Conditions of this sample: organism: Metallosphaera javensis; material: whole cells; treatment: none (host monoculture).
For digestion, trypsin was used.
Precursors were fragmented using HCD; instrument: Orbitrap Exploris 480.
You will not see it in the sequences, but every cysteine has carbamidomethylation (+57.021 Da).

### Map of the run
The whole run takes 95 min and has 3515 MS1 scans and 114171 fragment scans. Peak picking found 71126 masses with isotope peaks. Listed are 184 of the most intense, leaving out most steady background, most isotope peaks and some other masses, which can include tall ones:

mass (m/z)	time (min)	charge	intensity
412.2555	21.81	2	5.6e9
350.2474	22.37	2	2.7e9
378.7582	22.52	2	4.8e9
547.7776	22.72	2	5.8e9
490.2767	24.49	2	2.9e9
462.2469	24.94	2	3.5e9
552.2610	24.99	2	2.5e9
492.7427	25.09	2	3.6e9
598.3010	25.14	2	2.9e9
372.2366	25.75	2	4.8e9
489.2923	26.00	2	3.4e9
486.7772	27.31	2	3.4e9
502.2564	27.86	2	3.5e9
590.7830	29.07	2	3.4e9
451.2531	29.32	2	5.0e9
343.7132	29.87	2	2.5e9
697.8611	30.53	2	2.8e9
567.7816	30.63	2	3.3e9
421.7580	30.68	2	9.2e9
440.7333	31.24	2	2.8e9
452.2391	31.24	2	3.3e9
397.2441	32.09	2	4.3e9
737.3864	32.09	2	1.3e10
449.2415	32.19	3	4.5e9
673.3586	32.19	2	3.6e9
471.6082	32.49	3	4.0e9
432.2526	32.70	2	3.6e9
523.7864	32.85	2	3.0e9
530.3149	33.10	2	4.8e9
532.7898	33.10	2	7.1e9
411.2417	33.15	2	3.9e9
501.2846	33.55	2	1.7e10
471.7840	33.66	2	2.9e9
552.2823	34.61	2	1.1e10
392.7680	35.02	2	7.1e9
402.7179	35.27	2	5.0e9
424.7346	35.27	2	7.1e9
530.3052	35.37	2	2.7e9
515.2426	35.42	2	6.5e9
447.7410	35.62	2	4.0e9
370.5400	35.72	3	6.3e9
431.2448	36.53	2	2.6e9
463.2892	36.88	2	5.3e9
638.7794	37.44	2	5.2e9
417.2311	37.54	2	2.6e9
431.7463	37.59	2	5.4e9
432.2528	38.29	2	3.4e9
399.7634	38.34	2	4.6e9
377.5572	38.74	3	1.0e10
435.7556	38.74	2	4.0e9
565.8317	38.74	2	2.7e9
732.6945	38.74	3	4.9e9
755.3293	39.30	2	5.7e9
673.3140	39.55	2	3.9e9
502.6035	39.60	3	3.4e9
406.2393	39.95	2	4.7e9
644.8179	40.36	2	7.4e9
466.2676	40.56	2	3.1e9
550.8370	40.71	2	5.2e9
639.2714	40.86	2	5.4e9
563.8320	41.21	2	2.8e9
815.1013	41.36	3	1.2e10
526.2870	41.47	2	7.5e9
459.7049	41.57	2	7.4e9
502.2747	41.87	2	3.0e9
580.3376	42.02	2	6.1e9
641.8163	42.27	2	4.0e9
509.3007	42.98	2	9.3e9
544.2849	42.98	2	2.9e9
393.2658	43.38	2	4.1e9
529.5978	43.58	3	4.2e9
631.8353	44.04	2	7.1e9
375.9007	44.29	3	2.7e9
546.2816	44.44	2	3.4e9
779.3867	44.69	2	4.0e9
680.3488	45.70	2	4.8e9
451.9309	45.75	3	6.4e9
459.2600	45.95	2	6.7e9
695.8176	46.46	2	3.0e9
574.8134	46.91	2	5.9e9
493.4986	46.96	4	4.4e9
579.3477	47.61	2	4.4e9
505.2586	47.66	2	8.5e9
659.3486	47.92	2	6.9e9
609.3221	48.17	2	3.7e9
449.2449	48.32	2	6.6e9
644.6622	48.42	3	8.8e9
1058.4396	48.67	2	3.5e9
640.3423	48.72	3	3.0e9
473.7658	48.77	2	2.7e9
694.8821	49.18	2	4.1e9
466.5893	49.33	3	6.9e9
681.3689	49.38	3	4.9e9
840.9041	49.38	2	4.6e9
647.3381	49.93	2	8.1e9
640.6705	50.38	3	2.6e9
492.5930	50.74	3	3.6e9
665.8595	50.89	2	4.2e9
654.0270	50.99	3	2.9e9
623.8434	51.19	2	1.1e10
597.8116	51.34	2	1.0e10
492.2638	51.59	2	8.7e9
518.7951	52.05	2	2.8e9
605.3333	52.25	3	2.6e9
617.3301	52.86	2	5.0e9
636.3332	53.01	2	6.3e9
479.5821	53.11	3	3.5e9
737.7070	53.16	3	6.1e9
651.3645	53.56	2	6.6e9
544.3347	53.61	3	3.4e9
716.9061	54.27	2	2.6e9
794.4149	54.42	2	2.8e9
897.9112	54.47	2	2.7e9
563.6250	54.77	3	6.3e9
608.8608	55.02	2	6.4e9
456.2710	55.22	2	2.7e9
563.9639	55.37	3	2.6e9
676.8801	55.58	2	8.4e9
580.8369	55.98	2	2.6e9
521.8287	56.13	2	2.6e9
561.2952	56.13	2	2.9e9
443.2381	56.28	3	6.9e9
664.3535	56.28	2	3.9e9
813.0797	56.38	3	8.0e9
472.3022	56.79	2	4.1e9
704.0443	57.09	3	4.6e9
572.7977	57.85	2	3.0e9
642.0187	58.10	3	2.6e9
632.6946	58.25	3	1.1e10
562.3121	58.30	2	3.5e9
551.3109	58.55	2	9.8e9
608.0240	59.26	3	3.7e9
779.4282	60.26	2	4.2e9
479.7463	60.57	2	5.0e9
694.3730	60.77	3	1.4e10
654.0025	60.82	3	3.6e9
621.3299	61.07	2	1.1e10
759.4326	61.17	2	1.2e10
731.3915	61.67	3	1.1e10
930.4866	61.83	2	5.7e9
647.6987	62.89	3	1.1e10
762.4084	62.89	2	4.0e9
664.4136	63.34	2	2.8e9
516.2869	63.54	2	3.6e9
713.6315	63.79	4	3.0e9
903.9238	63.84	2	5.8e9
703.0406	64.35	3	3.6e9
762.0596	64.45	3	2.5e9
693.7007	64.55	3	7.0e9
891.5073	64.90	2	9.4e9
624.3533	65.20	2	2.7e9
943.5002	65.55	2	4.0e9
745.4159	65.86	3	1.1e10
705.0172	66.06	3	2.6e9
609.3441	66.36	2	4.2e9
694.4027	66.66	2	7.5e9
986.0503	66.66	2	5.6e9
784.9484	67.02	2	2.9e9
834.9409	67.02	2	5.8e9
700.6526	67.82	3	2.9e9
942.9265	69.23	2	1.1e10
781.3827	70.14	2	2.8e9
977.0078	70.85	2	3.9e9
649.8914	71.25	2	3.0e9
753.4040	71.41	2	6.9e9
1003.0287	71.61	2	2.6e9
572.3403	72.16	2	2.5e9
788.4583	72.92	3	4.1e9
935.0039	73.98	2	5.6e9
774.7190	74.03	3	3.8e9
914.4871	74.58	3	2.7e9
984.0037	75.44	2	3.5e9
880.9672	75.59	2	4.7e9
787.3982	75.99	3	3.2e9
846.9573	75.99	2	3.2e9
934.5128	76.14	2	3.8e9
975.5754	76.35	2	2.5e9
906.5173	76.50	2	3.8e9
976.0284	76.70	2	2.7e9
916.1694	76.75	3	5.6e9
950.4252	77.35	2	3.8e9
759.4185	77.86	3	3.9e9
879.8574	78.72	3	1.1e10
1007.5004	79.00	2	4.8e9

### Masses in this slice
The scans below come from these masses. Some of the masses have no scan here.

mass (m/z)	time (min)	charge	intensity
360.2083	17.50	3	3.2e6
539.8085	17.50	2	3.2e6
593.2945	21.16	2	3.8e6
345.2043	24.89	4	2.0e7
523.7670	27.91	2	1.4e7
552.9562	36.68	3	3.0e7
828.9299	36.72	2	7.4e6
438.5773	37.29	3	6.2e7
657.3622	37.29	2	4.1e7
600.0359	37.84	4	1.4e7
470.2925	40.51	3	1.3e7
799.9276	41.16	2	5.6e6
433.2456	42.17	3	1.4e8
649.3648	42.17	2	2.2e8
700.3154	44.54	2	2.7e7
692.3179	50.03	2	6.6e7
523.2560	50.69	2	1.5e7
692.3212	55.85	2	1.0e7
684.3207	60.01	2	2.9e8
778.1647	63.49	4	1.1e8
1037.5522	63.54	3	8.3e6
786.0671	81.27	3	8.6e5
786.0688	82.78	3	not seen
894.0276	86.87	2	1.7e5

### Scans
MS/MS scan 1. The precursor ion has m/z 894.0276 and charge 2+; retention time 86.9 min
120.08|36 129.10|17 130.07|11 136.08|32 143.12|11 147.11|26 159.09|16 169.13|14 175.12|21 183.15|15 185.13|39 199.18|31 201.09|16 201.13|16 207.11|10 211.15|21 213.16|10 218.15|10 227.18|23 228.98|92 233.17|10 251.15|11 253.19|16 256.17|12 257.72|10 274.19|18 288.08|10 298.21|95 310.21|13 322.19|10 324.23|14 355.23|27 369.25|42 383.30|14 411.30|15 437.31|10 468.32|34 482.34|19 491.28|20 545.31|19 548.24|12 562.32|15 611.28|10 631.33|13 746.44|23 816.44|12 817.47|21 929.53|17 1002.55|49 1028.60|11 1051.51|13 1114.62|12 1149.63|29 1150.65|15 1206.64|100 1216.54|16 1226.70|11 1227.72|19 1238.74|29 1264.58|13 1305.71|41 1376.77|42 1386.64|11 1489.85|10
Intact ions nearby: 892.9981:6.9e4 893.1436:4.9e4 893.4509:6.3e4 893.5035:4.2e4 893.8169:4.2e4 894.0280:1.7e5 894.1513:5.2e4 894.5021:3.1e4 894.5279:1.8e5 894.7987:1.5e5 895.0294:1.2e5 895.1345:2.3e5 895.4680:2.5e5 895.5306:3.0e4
Suggested sequence: LALIAVGFGQAAIASSVAK 99%
Fragment matches: 147.11 is y1, 218.15 is y2, 491.28 is y5, 562.32 is y6, 746.44 is y8, 817.47 is y9, 1002.55 is y11, 1149.63 is y12, 1206.64 is y13, 1305.71 is y14, 1376.77 is y15, 1489.85 is y16, 185.13 is b2, 298.21 is b3, 411.30 is b4, 482.34 is b5, 129.10 is y1-H2O, 201.13 is y2-NH3, 383.30 is a4, 199.18 is internal LI-CO, 227.18 is internal LI, 256.17 is internal AAI, 369.25 is internal ALIA, 120.08 is imm. F

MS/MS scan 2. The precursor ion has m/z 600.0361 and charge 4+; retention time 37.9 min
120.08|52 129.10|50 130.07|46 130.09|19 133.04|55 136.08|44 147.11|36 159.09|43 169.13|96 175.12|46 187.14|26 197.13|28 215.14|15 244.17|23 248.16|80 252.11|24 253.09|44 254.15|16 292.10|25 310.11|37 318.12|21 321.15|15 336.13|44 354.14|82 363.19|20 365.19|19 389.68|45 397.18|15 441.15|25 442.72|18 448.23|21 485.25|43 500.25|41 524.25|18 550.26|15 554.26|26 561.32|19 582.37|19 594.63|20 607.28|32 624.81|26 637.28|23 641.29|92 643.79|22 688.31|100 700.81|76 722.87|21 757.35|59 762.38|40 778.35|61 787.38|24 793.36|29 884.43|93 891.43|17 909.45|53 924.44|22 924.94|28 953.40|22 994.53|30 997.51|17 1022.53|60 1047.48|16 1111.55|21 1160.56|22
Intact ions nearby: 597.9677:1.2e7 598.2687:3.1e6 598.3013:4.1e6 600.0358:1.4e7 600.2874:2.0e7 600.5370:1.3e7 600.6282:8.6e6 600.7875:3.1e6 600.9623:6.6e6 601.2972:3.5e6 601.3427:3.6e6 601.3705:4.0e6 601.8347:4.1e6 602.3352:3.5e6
Suggested sequence: DTHPVGWCPVHNLPVGMHDTK 99%
Fragment matches: 147.11 is y1, 248.16 is y2, 363.19 is y3, 500.25 is y4, 688.31 is y6, 787.38 is y7, 884.43 is y8, 442.72 is y8^2, 997.51 is y9, 1111.55 is y10, 624.81 is y11^2, 722.87 is y13^2, 924.44 is y16^2, 354.14 is b3, 550.26 is b5, 607.28 is b6, 793.36 is b7, 397.18 is b7^2, 953.40 is b8, 643.79 is b11^2, 700.81 is b12^2, 757.35 is b13^2, 129.10 is y1-H2O, 130.09 is y1-NH3, 336.13 is b3-H2O, 169.13 is internal PV-CO, 197.13 is internal PV, 252.11 is internal HN, 253.09 is internal HD, 254.15 is internal PVG, 365.19 is internal HNL, 441.15 is internal GMHD, 448.23 is internal PVHN, 561.32 is internal PVHNL, 637.28 is internal PVGMHD, 133.04 is imm. C(cam), 159.09 is imm. W, 924.94 is y16^2 iso1

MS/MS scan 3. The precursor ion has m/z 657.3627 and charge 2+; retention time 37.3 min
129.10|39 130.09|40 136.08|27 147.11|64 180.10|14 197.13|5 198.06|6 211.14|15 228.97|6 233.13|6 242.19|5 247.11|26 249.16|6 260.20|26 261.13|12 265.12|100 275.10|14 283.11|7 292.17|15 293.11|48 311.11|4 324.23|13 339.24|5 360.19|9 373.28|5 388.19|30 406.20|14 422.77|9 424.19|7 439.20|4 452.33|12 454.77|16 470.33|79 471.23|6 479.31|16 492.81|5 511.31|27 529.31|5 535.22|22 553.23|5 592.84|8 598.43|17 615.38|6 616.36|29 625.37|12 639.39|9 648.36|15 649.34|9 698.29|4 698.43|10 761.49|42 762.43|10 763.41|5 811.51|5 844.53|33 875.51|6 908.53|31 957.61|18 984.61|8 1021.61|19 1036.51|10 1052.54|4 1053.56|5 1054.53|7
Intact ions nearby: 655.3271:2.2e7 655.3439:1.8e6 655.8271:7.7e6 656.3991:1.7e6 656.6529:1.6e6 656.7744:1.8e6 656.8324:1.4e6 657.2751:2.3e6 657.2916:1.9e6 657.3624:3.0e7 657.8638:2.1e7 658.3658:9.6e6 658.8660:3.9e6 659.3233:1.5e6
Suggested sequence: EYLM(ox)YKPLIK 99%
Fragment matches: 147.11 is y1, 260.20 is y2, 373.28 is y3, 470.33 is y4, 598.43 is y5, 761.49 is y6, 908.53 is y7, 454.77 is y7^2, 1021.61 is y8, 511.31 is y8^2, 592.84 is y9^2, 293.11 is b2, 406.20 is b3, 553.23 is b4, 471.23 is b7^2, 1054.53 is b8, 129.10 is y1-H2O, 130.09 is y1-NH3, 242.19 is y2-H2O, 452.33 is y4-H2O, 844.53 is y7-CH4SO, 422.77 is y7-CH4SO^2, 957.61 is y8-CH4SO, 479.31 is y8-CH4SO^2, 275.10 is b2-H2O, 388.19 is b3-H2O, 535.22 is b4-H2O, 698.29 is b5-H2O, 1036.51 is b8-H2O, 265.12 is a2, 625.37 is precursor-CH4SO^2, 648.36 is precursor-H2O^2, 211.14 is internal PL, 233.13 is internal LM(ox)-CO, 261.13 is internal LM(ox), 283.11 is internal M(ox)Y-CO, 292.17 is internal YK, 311.11 is internal M(ox)Y, 324.23 is internal PLI, 339.24 is internal KPL, 424.19 is internal YLM(ox), 439.20 is internal M(ox)YK, 136.08 is imm. Y

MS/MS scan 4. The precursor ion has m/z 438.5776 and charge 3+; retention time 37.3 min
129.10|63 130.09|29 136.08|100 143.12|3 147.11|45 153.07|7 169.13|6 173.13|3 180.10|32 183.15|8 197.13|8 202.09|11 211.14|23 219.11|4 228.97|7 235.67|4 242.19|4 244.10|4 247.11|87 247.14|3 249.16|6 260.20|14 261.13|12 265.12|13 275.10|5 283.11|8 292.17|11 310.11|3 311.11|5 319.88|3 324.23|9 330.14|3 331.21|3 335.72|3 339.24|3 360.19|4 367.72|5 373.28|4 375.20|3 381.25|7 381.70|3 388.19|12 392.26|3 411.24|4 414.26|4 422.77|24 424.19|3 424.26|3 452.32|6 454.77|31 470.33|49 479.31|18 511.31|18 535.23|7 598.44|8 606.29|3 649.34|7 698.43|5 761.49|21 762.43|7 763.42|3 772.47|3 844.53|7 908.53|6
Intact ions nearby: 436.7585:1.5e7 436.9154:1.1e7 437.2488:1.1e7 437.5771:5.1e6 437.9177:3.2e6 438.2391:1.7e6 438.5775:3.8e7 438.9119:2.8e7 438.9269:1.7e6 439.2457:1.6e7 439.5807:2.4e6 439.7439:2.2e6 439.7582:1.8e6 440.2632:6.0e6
Same neutral mass as scan 3, at another charge and at about the same time. The peaks in common include that scan's y2, y3, y4, y5, y6, y7, y7^2 and y8^2.
Suggested sequence: EYLM(ox)YKPLIK 99%
Fragment matches: 147.11 is y1, 260.20 is y2, 373.28 is y3, 470.33 is y4, 235.67 is y4^2, 598.44 is y5, 761.49 is y6, 381.25 is y6^2, 908.53 is y7, 454.77 is y7^2, 511.31 is y8^2, 129.10 is y1-H2O, 130.09 is y1-NH3, 242.19 is y2-H2O, 452.32 is y4-H2O, 844.53 is y7-CH4SO, 422.77 is y7-CH4SO^2, 479.31 is y8-CH4SO^2, 275.10 is b2-H2O, 388.19 is b3-H2O, 535.23 is b4-H2O, 265.12 is a2, 183.15 is internal PL-CO, 211.14 is internal PL, 261.13 is internal LM(ox), 283.11 is internal M(ox)Y-CO, 292.17 is internal YK, 311.11 is internal M(ox)Y, 324.23 is internal PLI, 339.24 is internal KPL, 424.19 is internal YLM(ox), 136.08 is imm. Y

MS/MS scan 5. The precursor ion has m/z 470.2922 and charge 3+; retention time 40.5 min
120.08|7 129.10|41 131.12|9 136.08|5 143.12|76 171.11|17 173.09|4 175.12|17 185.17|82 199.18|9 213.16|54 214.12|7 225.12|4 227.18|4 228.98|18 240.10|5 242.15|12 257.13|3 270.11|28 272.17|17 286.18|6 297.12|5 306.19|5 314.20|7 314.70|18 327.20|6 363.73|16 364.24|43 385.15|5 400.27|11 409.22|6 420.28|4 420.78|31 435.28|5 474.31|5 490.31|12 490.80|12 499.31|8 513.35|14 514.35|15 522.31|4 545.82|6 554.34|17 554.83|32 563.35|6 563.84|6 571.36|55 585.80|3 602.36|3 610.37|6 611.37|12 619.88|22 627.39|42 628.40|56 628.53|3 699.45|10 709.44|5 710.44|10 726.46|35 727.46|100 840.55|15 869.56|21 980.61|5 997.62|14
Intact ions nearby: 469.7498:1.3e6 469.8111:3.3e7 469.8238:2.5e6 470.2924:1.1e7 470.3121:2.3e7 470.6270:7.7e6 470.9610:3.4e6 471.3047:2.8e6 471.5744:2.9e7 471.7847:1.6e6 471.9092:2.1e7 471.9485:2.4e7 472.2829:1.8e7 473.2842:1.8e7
Suggested sequence: GLLQQGVK(me)PSLVR 40%
Fragment matches: 175.12 is y1, 474.31 is y4, 571.36 is y5, 286.18 is y5^2, 869.56 is y8, 435.28 is y8^2, 997.62 is y9, 499.31 is y9^2, 563.35 is y10^2, 619.88 is y11^2, 171.11 is b2, 554.34 is y5-NH3, 980.61 is y9-NH3, 490.31 is y9-H2O^2, 490.80 is y9-NH3^2, 554.83 is y10-NH3^2, 611.37 is y11-NH3^2, 522.31 is b5-H2O, 143.12 is a2, 327.20 is internal K(me)PS

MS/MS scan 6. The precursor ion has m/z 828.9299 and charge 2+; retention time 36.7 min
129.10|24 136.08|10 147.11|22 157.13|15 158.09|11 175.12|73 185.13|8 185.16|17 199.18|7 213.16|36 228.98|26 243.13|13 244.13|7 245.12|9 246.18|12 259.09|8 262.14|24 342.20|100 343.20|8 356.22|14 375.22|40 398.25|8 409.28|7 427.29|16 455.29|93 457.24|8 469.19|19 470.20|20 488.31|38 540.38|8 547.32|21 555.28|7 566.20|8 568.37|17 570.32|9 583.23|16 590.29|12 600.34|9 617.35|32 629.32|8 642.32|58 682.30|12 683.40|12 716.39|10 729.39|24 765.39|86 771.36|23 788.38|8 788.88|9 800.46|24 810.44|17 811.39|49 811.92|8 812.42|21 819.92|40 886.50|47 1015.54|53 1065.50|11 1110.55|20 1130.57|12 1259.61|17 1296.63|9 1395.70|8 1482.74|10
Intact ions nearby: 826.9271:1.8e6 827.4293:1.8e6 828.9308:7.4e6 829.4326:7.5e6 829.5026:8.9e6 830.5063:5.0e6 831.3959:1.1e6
Suggested sequence: ALGREDEPIESVVSR 99%
Fragment matches: 175.12 is y1, 547.32 is y5, 886.50 is y8, 1015.54 is y9, 1130.57 is y10, 1259.61 is y11, 185.13 is b2, 398.25 is b4, 642.32 is b6, 771.36 is b7, 1110.55 is b10, 1296.63 is b12, 1395.70 is b13, 1482.74 is b14, 158.09 is y1-NH3, 245.12 is y2-NH3, 590.29 is b11-H2O^2, 157.13 is a2, 819.92 is precursor-H2O^2

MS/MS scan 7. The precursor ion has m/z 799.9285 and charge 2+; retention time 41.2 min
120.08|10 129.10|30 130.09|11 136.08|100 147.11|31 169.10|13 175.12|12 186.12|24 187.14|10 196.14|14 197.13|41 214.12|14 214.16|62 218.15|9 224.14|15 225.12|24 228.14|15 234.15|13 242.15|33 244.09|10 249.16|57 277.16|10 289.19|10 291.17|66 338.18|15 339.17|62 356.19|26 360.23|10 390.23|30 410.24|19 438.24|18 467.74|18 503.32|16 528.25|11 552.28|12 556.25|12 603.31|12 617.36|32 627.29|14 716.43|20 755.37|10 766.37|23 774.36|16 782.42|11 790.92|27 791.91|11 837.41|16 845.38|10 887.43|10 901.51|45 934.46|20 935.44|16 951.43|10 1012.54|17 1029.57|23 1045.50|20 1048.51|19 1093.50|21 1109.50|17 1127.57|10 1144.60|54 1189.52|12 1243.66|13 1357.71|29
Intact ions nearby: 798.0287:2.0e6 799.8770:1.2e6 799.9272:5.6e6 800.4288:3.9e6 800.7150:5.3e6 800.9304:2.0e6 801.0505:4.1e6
Suggested sequence: QLNVDQGQVNLVGSK 99%
Fragment matches: 147.11 is y1, 234.15 is y2, 291.17 is y3, 390.23 is y4, 503.32 is y5, 617.36 is y6, 716.43 is y7, 901.51 is y9, 1029.57 is y10, 1144.60 is y11, 1243.66 is y12, 1357.71 is y13, 242.15 is b2, 356.19 is b3, 755.37 is b7, 129.10 is y1-H2O, 130.09 is y1-NH3, 1012.54 is y10-NH3, 1127.57 is y11-NH3, 224.14 is b2-H2O, 225.12 is b2-NH3, 338.18 is b3-H2O, 339.17 is b3-NH3, 438.24 is b4-NH3, 552.28 is b5-H2O, 214.16 is a2, 790.92 is precursor-H2O^2, 186.12 is internal NV-CO, 214.12 is internal NV, 228.14 is internal LN, 244.09 is internal DQ

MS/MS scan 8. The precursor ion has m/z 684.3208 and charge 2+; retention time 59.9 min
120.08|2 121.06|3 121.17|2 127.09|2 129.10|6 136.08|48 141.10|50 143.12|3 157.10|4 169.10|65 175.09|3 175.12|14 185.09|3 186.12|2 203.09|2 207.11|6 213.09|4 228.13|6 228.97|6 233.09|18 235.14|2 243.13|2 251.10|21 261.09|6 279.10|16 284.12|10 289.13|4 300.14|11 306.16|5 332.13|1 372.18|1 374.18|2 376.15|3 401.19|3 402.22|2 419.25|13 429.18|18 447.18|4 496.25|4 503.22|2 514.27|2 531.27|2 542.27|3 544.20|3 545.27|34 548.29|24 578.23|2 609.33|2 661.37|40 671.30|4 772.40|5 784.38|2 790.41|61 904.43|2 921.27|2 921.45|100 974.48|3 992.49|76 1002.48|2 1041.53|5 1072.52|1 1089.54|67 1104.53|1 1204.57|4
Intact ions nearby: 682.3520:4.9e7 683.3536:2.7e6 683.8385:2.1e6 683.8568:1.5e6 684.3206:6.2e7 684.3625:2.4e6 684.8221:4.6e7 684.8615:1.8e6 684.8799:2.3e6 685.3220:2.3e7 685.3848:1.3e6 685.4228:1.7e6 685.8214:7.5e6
Suggested sequence: YDPAMEIELMR 99%
Fragment matches: 175.12 is y1, 306.16 is y2, 419.25 is y3, 548.29 is y4, 661.37 is y5, 790.41 is y6, 921.45 is y7, 992.49 is y8, 1089.54 is y9, 545.27 is y9^2, 1204.57 is y10, 279.10 is b2, 376.15 is b3, 447.18 is b4, 578.23 is b5, 289.13 is y2-NH3, 402.22 is y3-NH3, 772.40 is y6-H2O, 904.43 is y7-NH3, 974.48 is y8-H2O, 1072.52 is y9-NH3, 429.18 is b4-H2O, 251.10 is a2, 141.10 is internal PA-CO, 169.10 is internal PA, 175.09 is internal AM-CO, 185.09 is internal DP-CO, 203.09 is internal AM, 213.09 is internal DP, 243.13 is internal EI, 261.09 is internal ME, 284.12 is internal DPA, 300.14 is internal PAM, 332.13 is internal AME, 374.18 is internal MEI, 503.22 is internal MEIE, 542.27 is internal PAMEI, 671.30 is internal PAMEIE, 136.08 is imm. Y

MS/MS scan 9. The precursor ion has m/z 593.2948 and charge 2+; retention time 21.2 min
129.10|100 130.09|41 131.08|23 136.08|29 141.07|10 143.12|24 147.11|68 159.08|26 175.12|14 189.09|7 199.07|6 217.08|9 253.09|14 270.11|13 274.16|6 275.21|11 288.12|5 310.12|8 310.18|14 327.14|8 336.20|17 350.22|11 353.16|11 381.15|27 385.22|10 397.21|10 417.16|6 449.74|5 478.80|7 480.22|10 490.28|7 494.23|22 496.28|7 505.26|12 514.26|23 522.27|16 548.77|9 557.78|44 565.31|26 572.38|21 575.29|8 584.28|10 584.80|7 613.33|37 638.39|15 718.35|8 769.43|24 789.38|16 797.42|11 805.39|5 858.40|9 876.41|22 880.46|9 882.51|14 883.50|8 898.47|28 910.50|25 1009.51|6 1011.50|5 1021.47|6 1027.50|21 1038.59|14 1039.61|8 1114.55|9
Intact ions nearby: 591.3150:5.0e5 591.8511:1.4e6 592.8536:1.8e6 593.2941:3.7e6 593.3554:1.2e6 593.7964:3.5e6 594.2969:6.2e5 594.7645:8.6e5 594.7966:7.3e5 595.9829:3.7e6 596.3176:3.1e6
Suggested sequence: ASEEMK(me)VSYK 90%
Fragment matches: 147.11 is y1, 310.18 is y2, 397.21 is y3, 496.28 is y4, 638.39 is y5, 769.43 is y6, 385.22 is y6^2, 898.47 is y7, 449.74 is y7^2, 1027.50 is y8, 514.26 is y8^2, 1114.55 is y9, 557.78 is y9^2, 159.08 is b2, 417.16 is b4, 789.38 is b7, 876.41 is b8, 129.10 is y1-H2O, 130.09 is y1-NH3, 880.46 is y7-H2O, 1009.51 is y8-H2O, 505.26 is y8-H2O^2, 548.77 is y9-H2O^2, 141.07 is b2-H2O, 270.11 is b3-H2O, 858.40 is b8-H2O, 1021.47 is b9-H2O, 131.08 is a2, 189.09 is internal SE-CO, 199.07 is internal SE-H2O, 217.08 is internal SE, 274.16 is internal MK(me), 136.08 is imm. Y

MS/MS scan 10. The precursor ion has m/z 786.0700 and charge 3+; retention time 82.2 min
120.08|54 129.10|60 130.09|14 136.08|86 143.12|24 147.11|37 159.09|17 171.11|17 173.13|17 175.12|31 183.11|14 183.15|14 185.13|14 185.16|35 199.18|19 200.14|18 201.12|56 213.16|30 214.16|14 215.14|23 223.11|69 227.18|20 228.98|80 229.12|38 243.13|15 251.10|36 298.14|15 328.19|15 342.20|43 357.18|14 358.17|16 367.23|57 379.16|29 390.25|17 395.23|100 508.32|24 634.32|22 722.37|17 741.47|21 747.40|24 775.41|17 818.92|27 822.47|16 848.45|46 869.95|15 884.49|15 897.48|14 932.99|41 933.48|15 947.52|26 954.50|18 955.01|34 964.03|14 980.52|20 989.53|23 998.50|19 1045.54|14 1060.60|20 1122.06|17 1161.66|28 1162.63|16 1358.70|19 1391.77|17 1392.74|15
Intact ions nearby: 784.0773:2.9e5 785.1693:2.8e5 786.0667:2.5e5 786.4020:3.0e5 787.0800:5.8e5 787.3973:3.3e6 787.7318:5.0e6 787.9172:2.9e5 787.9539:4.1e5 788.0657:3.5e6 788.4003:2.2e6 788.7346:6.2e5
Suggested sequence: SYQIDISGTTETLVTLEDSRK 99%
Fragment matches: 147.11 is y1, 390.25 is y3, 634.32 is y5, 747.40 is y6, 848.45 is y7, 947.52 is y8, 1060.60 is y9, 1161.66 is y10, 1391.77 is y12, 775.41 is y14^2, 818.92 is y15^2, 932.99 is y17^2, 989.53 is y18^2, 251.10 is b2, 379.16 is b3, 129.10 is y1-H2O, 130.09 is y1-NH3, 980.52 is y18-H2O^2, 223.11 is a2, 357.18 is internal QID, 358.17 is internal LED, 136.08 is imm. Y

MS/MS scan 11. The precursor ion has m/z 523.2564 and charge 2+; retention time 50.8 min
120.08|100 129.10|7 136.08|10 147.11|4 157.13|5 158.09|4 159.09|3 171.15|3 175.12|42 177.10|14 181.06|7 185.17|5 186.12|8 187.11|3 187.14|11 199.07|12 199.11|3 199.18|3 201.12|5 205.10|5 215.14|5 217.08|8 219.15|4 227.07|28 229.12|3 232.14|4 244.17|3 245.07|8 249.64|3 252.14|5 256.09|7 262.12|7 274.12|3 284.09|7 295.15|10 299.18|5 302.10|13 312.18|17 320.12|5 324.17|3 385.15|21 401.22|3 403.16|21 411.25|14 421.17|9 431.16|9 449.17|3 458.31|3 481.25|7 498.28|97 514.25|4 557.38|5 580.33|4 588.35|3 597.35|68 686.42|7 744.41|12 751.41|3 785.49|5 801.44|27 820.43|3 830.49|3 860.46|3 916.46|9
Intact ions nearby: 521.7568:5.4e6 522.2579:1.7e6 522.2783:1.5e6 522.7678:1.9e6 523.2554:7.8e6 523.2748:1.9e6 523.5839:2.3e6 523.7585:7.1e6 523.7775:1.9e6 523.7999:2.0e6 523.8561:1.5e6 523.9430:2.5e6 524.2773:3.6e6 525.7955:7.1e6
Suggested sequence: EDGFVSVHR 99%
Fragment matches: 175.12 is y1, 312.18 is y2, 411.25 is y3, 498.28 is y4, 249.64 is y4^2, 597.35 is y5, 299.18 is y5^2, 744.41 is y6, 801.44 is y7, 401.22 is y7^2, 916.46 is y8, 245.07 is b2, 302.10 is b3, 449.17 is b4, 158.09 is y1-NH3, 295.15 is y2-NH3, 481.25 is y4-NH3, 580.33 is y5-NH3, 227.07 is b2-H2O, 284.09 is b3-H2O, 431.16 is b4-H2O, 217.08 is a2, 421.17 is a4, 514.25 is precursor-H2O^2, 177.10 is internal GF-CO, 187.11 is internal VS, 205.10 is internal GF, 320.12 is internal DGF, 324.17 is internal SVH, 120.08 is imm. F

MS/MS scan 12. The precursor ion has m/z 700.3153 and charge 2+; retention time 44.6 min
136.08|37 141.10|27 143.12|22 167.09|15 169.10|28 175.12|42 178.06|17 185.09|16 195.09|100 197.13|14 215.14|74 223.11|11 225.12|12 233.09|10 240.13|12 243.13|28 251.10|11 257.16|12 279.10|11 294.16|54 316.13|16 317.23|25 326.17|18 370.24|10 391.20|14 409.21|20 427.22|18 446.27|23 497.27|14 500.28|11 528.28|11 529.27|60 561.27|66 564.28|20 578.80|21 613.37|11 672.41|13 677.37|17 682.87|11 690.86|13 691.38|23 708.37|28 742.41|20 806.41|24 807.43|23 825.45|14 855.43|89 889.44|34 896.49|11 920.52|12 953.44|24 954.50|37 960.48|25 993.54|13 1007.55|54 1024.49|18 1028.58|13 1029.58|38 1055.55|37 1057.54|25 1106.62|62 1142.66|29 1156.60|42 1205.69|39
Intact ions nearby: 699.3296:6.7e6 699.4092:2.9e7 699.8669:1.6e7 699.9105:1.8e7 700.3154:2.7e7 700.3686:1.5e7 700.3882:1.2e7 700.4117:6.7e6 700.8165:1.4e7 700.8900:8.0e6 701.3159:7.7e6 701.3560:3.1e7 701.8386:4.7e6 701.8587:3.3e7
Against scan 8, the neutral mass is about 31.99 Da heavier. The peaks in common include scan 8's b2 and y1. Shifted by that mass, divided by the ion's charge: that scan's y7 to 953.44, y8 to 1024.49, y9^2 to 561.27.
Suggested sequence: YDPAM(ox)EIELM(ox)R 99%
Fragment matches: 175.12 is y1, 564.28 is y4, 677.37 is y5, 806.41 is y6, 953.44 is y7, 1024.49 is y8, 561.27 is y9^2, 279.10 is b2, 500.28 is y4-CH4SO, 613.37 is y5-CH4SO, 742.41 is y6-CH4SO, 889.44 is y7-CH4SO, 960.48 is y8-CH4SO, 1057.54 is y9-CH4SO, 529.27 is y9-CH4SO^2, 251.10 is a2, 136.08 is imm. Y
Likely interfering peptide: GHVVSIAVLEGYR [z=2] - 195.09 is b2, 294.16 is b3, 807.43 is y7, 920.52 is y8, 1007.55 is y9, 1106.62 is y10, 1205.69 is y11

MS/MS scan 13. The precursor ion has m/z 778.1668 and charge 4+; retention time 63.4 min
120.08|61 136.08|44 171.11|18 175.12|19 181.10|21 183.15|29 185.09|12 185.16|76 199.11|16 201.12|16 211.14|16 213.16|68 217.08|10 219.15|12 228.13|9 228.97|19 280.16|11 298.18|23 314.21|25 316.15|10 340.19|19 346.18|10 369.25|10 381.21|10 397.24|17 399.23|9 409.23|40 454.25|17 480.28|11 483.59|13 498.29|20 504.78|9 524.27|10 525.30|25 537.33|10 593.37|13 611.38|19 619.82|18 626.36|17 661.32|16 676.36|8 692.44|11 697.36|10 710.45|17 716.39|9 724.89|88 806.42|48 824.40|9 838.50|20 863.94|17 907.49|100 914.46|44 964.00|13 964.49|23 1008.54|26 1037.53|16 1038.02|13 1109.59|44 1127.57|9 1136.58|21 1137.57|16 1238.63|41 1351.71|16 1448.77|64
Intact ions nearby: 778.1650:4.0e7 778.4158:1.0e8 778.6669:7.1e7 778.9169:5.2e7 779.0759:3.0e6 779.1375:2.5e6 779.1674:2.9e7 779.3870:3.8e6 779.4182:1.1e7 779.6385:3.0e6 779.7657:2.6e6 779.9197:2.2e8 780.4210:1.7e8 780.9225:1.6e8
Suggested sequence: LVTPSLVQPTFVTDYPIETTPLCKPHR 99%
Fragment matches: 175.12 is y1, 409.23 is y3, 537.33 is y4, 697.36 is y5, 907.49 is y7, 454.25 is y7^2, 1008.54 is y8, 504.78 is y8^2, 1109.59 is y9, 1238.63 is y10, 619.82 is y10^2, 1351.71 is y11, 676.36 is y11^2, 1448.77 is y12, 724.89 is y12^2, 483.59 is y12^3, 806.42 is y13^2, 863.94 is y14^2, 914.46 is y15^2, 964.00 is y16^2, 1037.53 is y17^2, 1136.58 is y19^2, 213.16 is b2, 314.21 is b3, 498.29 is b5, 611.38 is b6, 710.45 is b7, 838.50 is b8, 716.39 is y12-NH3^2, 1127.57 is y19-H2O^2, 480.28 is b5-H2O, 593.37 is b6-H2O, 692.44 is b7-H2O, 185.16 is a2, 171.11 is internal TP-CO, 181.10 is internal TP-H2O, 183.15 is internal PI-CO, 185.09 is internal PS, 199.11 is internal TP, 201.12 is internal VT, 211.14 is internal PI, 217.08 is internal TD, 228.13 is internal VQ, 280.16 is internal VTP-H2O, 298.18 is internal VTP, 316.15 is internal VTD, 340.19 is internal PIE, 346.18 is internal PTF, 397.24 is internal PSLV, 399.23 is internal TPSL, 525.30 is internal PSLVQ, 661.32 is internal PTFVTD, 120.08 is imm. F, 136.08 is imm. Y, 964.49 is y16^2 iso1

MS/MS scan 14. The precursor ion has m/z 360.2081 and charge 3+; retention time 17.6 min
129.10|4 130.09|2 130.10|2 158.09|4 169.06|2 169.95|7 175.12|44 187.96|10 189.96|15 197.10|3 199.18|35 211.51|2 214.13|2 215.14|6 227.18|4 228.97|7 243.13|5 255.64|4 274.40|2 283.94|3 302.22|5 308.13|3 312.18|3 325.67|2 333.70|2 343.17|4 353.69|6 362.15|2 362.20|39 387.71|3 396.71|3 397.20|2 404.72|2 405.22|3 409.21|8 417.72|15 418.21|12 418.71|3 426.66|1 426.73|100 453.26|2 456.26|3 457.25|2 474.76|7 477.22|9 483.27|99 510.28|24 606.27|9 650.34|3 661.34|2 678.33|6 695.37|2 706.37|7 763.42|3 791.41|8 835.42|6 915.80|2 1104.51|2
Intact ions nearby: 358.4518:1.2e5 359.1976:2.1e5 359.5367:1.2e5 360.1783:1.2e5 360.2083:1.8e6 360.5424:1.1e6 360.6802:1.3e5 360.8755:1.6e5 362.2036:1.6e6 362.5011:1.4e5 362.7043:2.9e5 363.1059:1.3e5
Suggested sequence: IIEGRPTHR 99%
Fragment matches: 175.12 is y1, 312.18 is y2, 510.28 is y4, 255.64 is y4^2, 362.20 is y6^2, 426.73 is y7^2, 483.27 is y8^2, 227.18 is b2, 333.70 is b6^2, 158.09 is y1-NH3, 706.37 is y6-NH3, 353.69 is y6-NH3^2, 835.42 is y7-NH3, 417.72 is y7-H2O^2, 418.21 is y7-NH3^2, 474.76 is y8-NH3^2, 199.18 is a2, 215.14 is internal IE-CO, 243.13 is internal IE, 343.17 is internal EGR, 456.26 is internal IEGR

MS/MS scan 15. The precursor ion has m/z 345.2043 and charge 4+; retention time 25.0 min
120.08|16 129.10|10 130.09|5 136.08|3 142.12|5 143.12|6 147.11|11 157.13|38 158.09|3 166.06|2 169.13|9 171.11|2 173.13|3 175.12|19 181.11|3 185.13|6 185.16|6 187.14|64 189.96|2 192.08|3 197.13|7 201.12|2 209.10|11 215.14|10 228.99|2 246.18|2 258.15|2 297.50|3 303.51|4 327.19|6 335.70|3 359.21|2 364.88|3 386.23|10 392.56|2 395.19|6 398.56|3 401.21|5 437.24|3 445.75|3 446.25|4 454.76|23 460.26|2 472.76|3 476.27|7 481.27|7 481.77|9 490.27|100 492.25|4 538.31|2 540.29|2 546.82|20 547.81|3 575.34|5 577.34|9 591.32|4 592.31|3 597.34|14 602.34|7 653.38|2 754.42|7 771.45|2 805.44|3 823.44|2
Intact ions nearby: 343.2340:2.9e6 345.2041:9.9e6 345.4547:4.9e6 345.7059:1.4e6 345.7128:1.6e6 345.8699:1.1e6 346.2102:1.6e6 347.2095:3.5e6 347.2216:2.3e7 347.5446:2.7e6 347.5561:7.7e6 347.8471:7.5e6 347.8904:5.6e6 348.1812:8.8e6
Suggested sequence: ALTIAHTIRPER 99%
Fragment matches: 175.12 is y1, 401.21 is y3, 335.70 is y5^2, 771.45 is y6, 386.23 is y6^2, 454.76 is y7^2, 303.51 is y7^3, 490.27 is y8^2, 327.19 is y8^3, 546.82 is y9^2, 364.88 is y9^3, 597.34 is y10^2, 398.56 is y10^3, 185.13 is b2, 602.34 is b11^2, 158.09 is y1-NH3, 540.29 is y4-NH3, 653.38 is y5-NH3, 754.42 is y6-NH3, 445.75 is y7-H2O^2, 446.25 is y7-NH3^2, 481.27 is y8-H2O^2, 481.77 is y8-NH3^2, 538.31 is y9-NH3^2, 157.13 is a2, 181.11 is internal AH-CO, 187.14 is internal LT-CO, 197.13 is internal LT-H2O, 209.10 is internal AH, 215.14 is internal LT

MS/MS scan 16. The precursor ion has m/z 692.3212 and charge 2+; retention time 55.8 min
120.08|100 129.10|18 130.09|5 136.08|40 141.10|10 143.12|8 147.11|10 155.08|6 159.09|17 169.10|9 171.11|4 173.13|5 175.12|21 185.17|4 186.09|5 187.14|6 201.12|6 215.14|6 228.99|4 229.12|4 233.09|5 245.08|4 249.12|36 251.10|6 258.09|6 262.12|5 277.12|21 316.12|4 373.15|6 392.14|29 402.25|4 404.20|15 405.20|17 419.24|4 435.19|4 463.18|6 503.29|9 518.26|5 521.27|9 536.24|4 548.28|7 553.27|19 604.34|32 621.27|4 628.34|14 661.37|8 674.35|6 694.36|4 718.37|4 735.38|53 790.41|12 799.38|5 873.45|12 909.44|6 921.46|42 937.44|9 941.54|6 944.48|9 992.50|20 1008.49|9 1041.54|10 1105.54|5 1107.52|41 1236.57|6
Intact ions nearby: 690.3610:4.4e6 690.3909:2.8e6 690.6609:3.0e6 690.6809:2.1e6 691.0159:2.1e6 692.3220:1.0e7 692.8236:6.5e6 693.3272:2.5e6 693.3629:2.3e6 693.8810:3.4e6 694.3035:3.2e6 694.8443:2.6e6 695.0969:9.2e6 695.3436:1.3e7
Against scan 12, this peptide measures about 15.99 Da lighter. Recurring here: scan 12's y1. Shifted by that mass: scan 12's y4 to 548.28, y5 to 661.37, y6 to 790.41, y7 to 937.44, y8 to 1008.49.
Suggested sequence: YDPAM(ox)EIELMR 90%
Fragment matches: 175.12 is y1, 419.24 is y3, 548.28 is y4, 661.37 is y5, 790.41 is y6, 937.44 is y7, 1008.49 is y8, 1105.54 is y9, 553.27 is y9^2, 873.45 is y7-CH4SO, 944.48 is y8-CH4SO, 1041.54 is y9-CH4SO, 521.27 is y9-CH4SO^2, 251.10 is a2, 136.08 is imm. Y

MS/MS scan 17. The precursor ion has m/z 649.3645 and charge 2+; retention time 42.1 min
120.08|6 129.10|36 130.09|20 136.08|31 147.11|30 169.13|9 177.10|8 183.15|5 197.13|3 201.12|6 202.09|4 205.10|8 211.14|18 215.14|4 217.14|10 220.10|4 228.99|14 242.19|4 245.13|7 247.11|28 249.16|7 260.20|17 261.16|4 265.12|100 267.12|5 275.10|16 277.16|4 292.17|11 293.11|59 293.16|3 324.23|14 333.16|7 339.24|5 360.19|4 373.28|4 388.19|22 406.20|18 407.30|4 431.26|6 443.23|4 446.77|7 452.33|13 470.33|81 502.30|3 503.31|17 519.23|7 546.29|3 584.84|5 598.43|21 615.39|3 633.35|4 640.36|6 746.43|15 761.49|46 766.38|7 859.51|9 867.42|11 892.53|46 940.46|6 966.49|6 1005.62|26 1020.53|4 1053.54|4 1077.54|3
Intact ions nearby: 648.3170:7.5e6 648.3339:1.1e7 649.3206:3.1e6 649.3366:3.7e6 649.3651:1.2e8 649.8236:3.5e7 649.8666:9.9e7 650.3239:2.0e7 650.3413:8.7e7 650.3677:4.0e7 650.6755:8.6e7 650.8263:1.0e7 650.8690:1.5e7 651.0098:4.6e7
Relative to scan 3, the neutral mass is about 16.00 Da lighter. Shared peaks include that scan's b2, b3, y1, y2, y3, y4, y5 and y6. Moved by the same mass, divided by the ion's charge: scan 3's y7 to 892.53, y7^2 to 446.77, y8 to 1005.62, y8^2 to 503.31, y9^2 to 584.84.
Suggested sequence: EYLMYKPLIK 99%
Fragment matches: 147.11 is y1, 260.20 is y2, 373.28 is y3, 470.33 is y4, 598.43 is y5, 761.49 is y6, 892.53 is y7, 446.77 is y7^2, 1005.62 is y8, 503.31 is y8^2, 584.84 is y9^2, 293.11 is b2, 406.20 is b3, 129.10 is y1-H2O, 130.09 is y1-NH3, 242.19 is y2-H2O, 452.33 is y4-H2O, 275.10 is b2-H2O, 388.19 is b3-H2O, 519.23 is b4-H2O, 1020.53 is b8-H2O, 265.12 is a2, 640.36 is precursor-H2O^2, 183.15 is internal PL-CO, 211.14 is internal PL, 217.14 is internal LM-CO, 245.13 is internal LM, 249.16 is internal YL-CO, 277.16 is internal YL, 292.17 is internal YK, 324.23 is internal PLI, 339.24 is internal KPL, 502.30 is internal YKPL, 136.08 is imm. Y

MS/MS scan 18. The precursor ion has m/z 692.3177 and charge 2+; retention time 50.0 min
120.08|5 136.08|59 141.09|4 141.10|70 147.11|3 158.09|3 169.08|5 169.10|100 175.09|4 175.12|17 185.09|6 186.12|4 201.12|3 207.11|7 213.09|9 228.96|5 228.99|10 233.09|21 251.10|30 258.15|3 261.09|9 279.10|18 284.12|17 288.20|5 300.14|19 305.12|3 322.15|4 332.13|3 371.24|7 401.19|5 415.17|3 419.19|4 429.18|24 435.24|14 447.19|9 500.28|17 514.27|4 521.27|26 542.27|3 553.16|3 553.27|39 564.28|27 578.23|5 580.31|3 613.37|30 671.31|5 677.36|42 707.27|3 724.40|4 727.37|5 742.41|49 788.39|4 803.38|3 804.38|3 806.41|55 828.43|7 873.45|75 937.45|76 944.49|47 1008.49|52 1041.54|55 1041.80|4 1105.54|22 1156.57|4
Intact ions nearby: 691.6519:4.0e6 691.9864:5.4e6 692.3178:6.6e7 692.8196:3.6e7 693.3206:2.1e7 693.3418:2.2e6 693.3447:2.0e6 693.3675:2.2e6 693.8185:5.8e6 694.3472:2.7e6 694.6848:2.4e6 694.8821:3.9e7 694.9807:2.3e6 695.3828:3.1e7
The same precursor as scan 16, but 6 min earlier. A modification may sit on another residue here, which would move the fragments between the two sites. Recurring here: that scan's y1, y7, y8, y9 and y9^2.
Suggested sequence: YDPAMEIELM(ox)R 99%
Fragment matches: 175.12 is y1, 322.15 is y2, 435.24 is y3, 564.28 is y4, 677.36 is y5, 806.41 is y6, 937.45 is y7, 1008.49 is y8, 1105.54 is y9, 553.27 is y9^2, 279.10 is b2, 447.19 is b4, 578.23 is b5, 707.27 is b6, 158.09 is y1-NH3, 258.15 is y2-CH4SO, 371.24 is y3-CH4SO, 500.28 is y4-CH4SO, 613.37 is y5-CH4SO, 742.41 is y6-CH4SO, 788.39 is y6-H2O, 873.45 is y7-CH4SO, 944.49 is y8-CH4SO, 1041.54 is y9-CH4SO, 521.27 is y9-CH4SO^2, 1156.57 is y10-CH4SO, 261.09 is b2-H2O, 429.18 is b4-H2O, 251.10 is a2, 419.19 is a4, 141.10 is internal PA-CO, 169.10 is internal PA, 185.09 is internal DP-CO, 213.09 is internal DP, 284.12 is internal DPA, 300.14 is internal PAM, 332.13 is internal AME, 415.17 is internal DPAM, 542.27 is internal PAMEI, 671.31 is internal PAMEIE, 136.08 is imm. Y

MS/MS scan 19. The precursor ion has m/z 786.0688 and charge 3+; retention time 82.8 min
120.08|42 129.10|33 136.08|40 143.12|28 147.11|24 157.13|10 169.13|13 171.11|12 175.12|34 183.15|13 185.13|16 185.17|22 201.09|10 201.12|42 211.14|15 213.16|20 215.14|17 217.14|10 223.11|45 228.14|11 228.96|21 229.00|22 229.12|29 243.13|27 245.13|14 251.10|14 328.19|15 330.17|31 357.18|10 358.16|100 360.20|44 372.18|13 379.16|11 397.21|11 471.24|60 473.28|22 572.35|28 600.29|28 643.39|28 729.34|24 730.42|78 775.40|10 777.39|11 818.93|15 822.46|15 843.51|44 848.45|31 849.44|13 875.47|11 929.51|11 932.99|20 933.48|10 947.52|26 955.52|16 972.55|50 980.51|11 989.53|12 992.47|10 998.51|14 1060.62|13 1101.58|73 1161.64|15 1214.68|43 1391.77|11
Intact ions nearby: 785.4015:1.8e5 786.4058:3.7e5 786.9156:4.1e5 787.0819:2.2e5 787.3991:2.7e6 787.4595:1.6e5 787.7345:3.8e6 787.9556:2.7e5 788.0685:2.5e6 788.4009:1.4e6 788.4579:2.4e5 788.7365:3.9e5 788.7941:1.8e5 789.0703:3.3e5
Same precursor as scan 10. The peaks in common include scan 10's y7, y8, y9, y10, y14^2, y15^2, y17^2 and y18^2.
Suggested sequence: SYQIDISGTTETLVTLEDSRK 99%
Fragment matches: 147.11 is y1, 848.45 is y7, 947.52 is y8, 1060.62 is y9, 1161.64 is y10, 775.40 is y14^2, 818.93 is y15^2, 875.47 is y16^2, 932.99 is y17^2, 989.53 is y18^2, 251.10 is b2, 379.16 is b3, 129.10 is y1-H2O, 929.51 is y8-H2O, 980.51 is y18-H2O^2, 223.11 is a2, 136.08 is imm. Y

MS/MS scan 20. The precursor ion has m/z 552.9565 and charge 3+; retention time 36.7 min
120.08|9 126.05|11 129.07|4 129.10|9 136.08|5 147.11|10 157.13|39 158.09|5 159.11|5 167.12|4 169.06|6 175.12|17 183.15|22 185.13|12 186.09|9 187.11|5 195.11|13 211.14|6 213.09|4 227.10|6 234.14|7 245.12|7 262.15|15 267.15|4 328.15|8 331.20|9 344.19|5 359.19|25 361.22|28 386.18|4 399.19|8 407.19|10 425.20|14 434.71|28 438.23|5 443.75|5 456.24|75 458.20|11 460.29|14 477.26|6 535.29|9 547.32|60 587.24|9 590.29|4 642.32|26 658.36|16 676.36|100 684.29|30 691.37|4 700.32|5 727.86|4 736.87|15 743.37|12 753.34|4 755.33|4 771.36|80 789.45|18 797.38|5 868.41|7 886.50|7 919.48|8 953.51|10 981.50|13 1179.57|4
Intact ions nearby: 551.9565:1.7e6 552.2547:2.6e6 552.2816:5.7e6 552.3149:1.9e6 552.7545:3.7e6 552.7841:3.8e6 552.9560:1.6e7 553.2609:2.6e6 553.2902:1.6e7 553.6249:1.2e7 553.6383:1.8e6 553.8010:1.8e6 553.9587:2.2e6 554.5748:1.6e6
Same neutral mass as scan 6, in a different charge state and at about the same time. The peaks in common include that scan's b2, b6, b7, y1, y5 and y8.
Suggested sequence: ALGREDEPIESVVSR 99%
Fragment matches: 175.12 is y1, 262.15 is y2, 361.22 is y3, 460.29 is y4, 547.32 is y5, 676.36 is y6, 789.45 is y7, 886.50 is y8, 443.75 is y8^2, 736.87 is y13^2, 185.13 is b2, 642.32 is b6, 771.36 is b7, 386.18 is b7^2, 868.41 is b8, 434.71 is b8^2, 981.50 is b9, 158.09 is y1-NH3, 245.12 is y2-NH3, 344.19 is y3-NH3, 658.36 is y6-H2O, 727.86 is y13-H2O^2, 167.12 is b2-H2O, 1179.57 is b11-H2O, 590.29 is b11-H2O^2, 157.13 is a2, 743.37 is a7, 953.51 is a9, 159.11 is internal SV-CO, 183.15 is internal PI-CO, 187.11 is internal SV, 211.14 is internal PI, 227.10 is internal EP, 458.20 is internal GRED

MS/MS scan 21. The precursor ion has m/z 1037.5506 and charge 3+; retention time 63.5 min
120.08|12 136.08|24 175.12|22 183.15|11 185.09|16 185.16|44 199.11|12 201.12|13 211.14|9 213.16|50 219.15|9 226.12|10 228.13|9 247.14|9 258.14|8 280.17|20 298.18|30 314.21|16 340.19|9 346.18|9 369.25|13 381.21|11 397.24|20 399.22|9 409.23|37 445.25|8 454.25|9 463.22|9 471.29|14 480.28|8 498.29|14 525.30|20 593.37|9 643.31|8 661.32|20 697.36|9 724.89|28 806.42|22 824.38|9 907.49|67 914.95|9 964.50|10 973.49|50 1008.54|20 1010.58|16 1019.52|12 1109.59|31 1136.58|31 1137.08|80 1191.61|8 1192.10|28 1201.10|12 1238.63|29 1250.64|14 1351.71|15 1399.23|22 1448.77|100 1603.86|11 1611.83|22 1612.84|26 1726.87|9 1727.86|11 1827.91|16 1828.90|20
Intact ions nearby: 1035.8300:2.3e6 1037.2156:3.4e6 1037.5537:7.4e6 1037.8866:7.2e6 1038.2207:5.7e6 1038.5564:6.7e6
Against scan 13, this peptide measures about 0.99 Da heavier. Recurring here: scan 13's y8, y9, y10, y11, y12, y12^2, y13^2 and y19^2.
Suggested sequence: LVTPSLVQ(deam)PTFVTDYPIETTPLCKPHR 80%; or LVTPSLVQPTFVTDYPIETTPLCKPHR at M+1 10%
Fragment matches for the first candidate: 175.12 is y1, 409.23 is y3, 697.36 is y5, 907.49 is y7, 454.25 is y7^2, 1008.54 is y8, 1109.59 is y9, 1238.63 is y10, 1351.71 is y11, 1448.77 is y12, 724.89 is y12^2, 1611.83 is y13, 806.42 is y13^2, 1726.87 is y14, 1827.91 is y15, 1136.58 is y19^2, 1201.10 is y20^2, 1250.64 is y21^2, 1399.23 is y24^2, 213.16 is b2, 314.21 is b3, 498.29 is b5, 1192.10 is y20-H2O^2, 480.28 is b5-H2O, 593.37 is b6-H2O, 185.16 is a2, 183.15 is internal PI-CO, 185.09 is internal PS, 199.11 is internal TP, 201.12 is internal VT, 211.14 is internal PI, 219.15 is internal FV-CO, 247.14 is internal FV, 280.17 is internal VTP-H2O, 298.18 is internal VTP, 340.19 is internal PIE, 346.18 is internal PTF, 397.24 is internal PSLV, 399.22 is internal TPSL, 463.22 is internal FVTD, 661.32 is internal PTFVTD, 120.08 is imm. F, 136.08 is imm. Y, 1137.08 is y19^2 iso1, 1612.84 is y13 iso1

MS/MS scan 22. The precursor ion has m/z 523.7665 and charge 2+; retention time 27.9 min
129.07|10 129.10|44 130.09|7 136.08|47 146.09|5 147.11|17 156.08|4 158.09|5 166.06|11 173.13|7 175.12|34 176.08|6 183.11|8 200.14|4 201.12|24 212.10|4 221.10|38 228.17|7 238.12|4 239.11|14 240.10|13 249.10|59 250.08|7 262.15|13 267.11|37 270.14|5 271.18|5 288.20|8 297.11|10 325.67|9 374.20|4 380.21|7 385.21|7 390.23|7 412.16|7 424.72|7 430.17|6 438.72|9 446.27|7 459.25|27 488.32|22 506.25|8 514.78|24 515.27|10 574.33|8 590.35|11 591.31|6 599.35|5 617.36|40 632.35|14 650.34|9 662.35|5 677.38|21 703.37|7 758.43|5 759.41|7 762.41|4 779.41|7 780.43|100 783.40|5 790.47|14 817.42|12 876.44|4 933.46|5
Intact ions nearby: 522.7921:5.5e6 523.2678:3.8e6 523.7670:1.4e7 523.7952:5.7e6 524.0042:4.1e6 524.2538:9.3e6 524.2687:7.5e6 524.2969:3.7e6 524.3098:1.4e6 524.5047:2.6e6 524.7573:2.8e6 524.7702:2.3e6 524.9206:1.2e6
Suggested sequence: unknown

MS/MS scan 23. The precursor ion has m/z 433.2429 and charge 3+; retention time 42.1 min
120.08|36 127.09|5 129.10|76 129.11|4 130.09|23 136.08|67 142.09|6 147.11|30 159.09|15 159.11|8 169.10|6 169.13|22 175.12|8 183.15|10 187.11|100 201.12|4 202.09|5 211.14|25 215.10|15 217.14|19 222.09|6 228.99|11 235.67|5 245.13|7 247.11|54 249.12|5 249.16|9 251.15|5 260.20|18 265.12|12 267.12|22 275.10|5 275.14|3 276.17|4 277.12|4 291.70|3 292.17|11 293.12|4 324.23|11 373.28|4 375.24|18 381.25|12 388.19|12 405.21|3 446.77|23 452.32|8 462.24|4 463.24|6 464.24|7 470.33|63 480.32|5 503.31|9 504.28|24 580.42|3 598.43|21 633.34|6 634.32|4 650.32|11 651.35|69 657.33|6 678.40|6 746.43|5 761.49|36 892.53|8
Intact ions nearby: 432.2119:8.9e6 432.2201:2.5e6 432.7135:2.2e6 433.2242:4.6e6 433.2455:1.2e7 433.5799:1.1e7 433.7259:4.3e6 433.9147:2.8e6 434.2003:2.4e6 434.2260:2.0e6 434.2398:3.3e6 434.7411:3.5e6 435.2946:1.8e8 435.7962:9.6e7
Same neutral mass as scan 17, at another charge and at about the same time. The peaks in common include that scan's y2, y3, y4, y5, y6, y7, y7^2 and y8^2.
Suggested sequence: EYLMYKPLIK 90%
Fragment matches: 147.11 is y1, 260.20 is y2, 373.28 is y3, 470.33 is y4, 235.67 is y4^2, 598.43 is y5, 761.49 is y6, 381.25 is y6^2, 892.53 is y7, 446.77 is y7^2, 503.31 is y8^2, 293.12 is b2, 129.10 is y1-H2O, 130.09 is y1-NH3, 452.32 is y4-H2O, 275.10 is b2-H2O, 388.19 is b3-H2O, 265.12 is a2, 324.23 is internal PLI, 136.08 is imm. Y

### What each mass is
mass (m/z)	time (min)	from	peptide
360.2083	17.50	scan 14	IIEGRPTHR
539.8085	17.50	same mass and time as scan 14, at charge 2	IIEGRPTHR
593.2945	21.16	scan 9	ASEEMK(me)VSYK
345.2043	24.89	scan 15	ALTIAHTIRPER
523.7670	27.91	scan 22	unlabelled
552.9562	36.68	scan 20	ALGREDEPIESVVSR
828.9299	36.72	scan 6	ALGREDEPIESVVSR
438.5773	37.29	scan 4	EYLM(ox)YKPLIK
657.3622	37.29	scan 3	EYLM(ox)YKPLIK
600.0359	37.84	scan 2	DTHPVGWCPVHNLPVGMHDTK
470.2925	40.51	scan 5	GLLQQGVK(me)PSLVR (only a guess)
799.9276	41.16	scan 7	QLNVDQGQVNLVGSK
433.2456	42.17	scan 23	EYLMYKPLIK
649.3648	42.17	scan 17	EYLMYKPLIK
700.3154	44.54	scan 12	YDPAM(ox)EIELM(ox)R
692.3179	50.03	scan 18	YDPAMEIELM(ox)R
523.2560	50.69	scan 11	EDGFVSVHR
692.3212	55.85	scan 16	YDPAM(ox)EIELMR
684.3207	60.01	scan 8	YDPAMEIELMR
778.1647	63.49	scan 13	LVTPSLVQPTFVTDYPIETTPLCKPHR
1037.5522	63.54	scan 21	LVTPSLVQ(deam)PTFVTDYPIETTPLCKPHR (uncertain)
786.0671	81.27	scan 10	SYQIDISGTTETLVTLEDSRK
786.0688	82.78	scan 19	SYQIDISGTTETLVTLEDSRK
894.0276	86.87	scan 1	LALIAVGFGQAAIASSVAK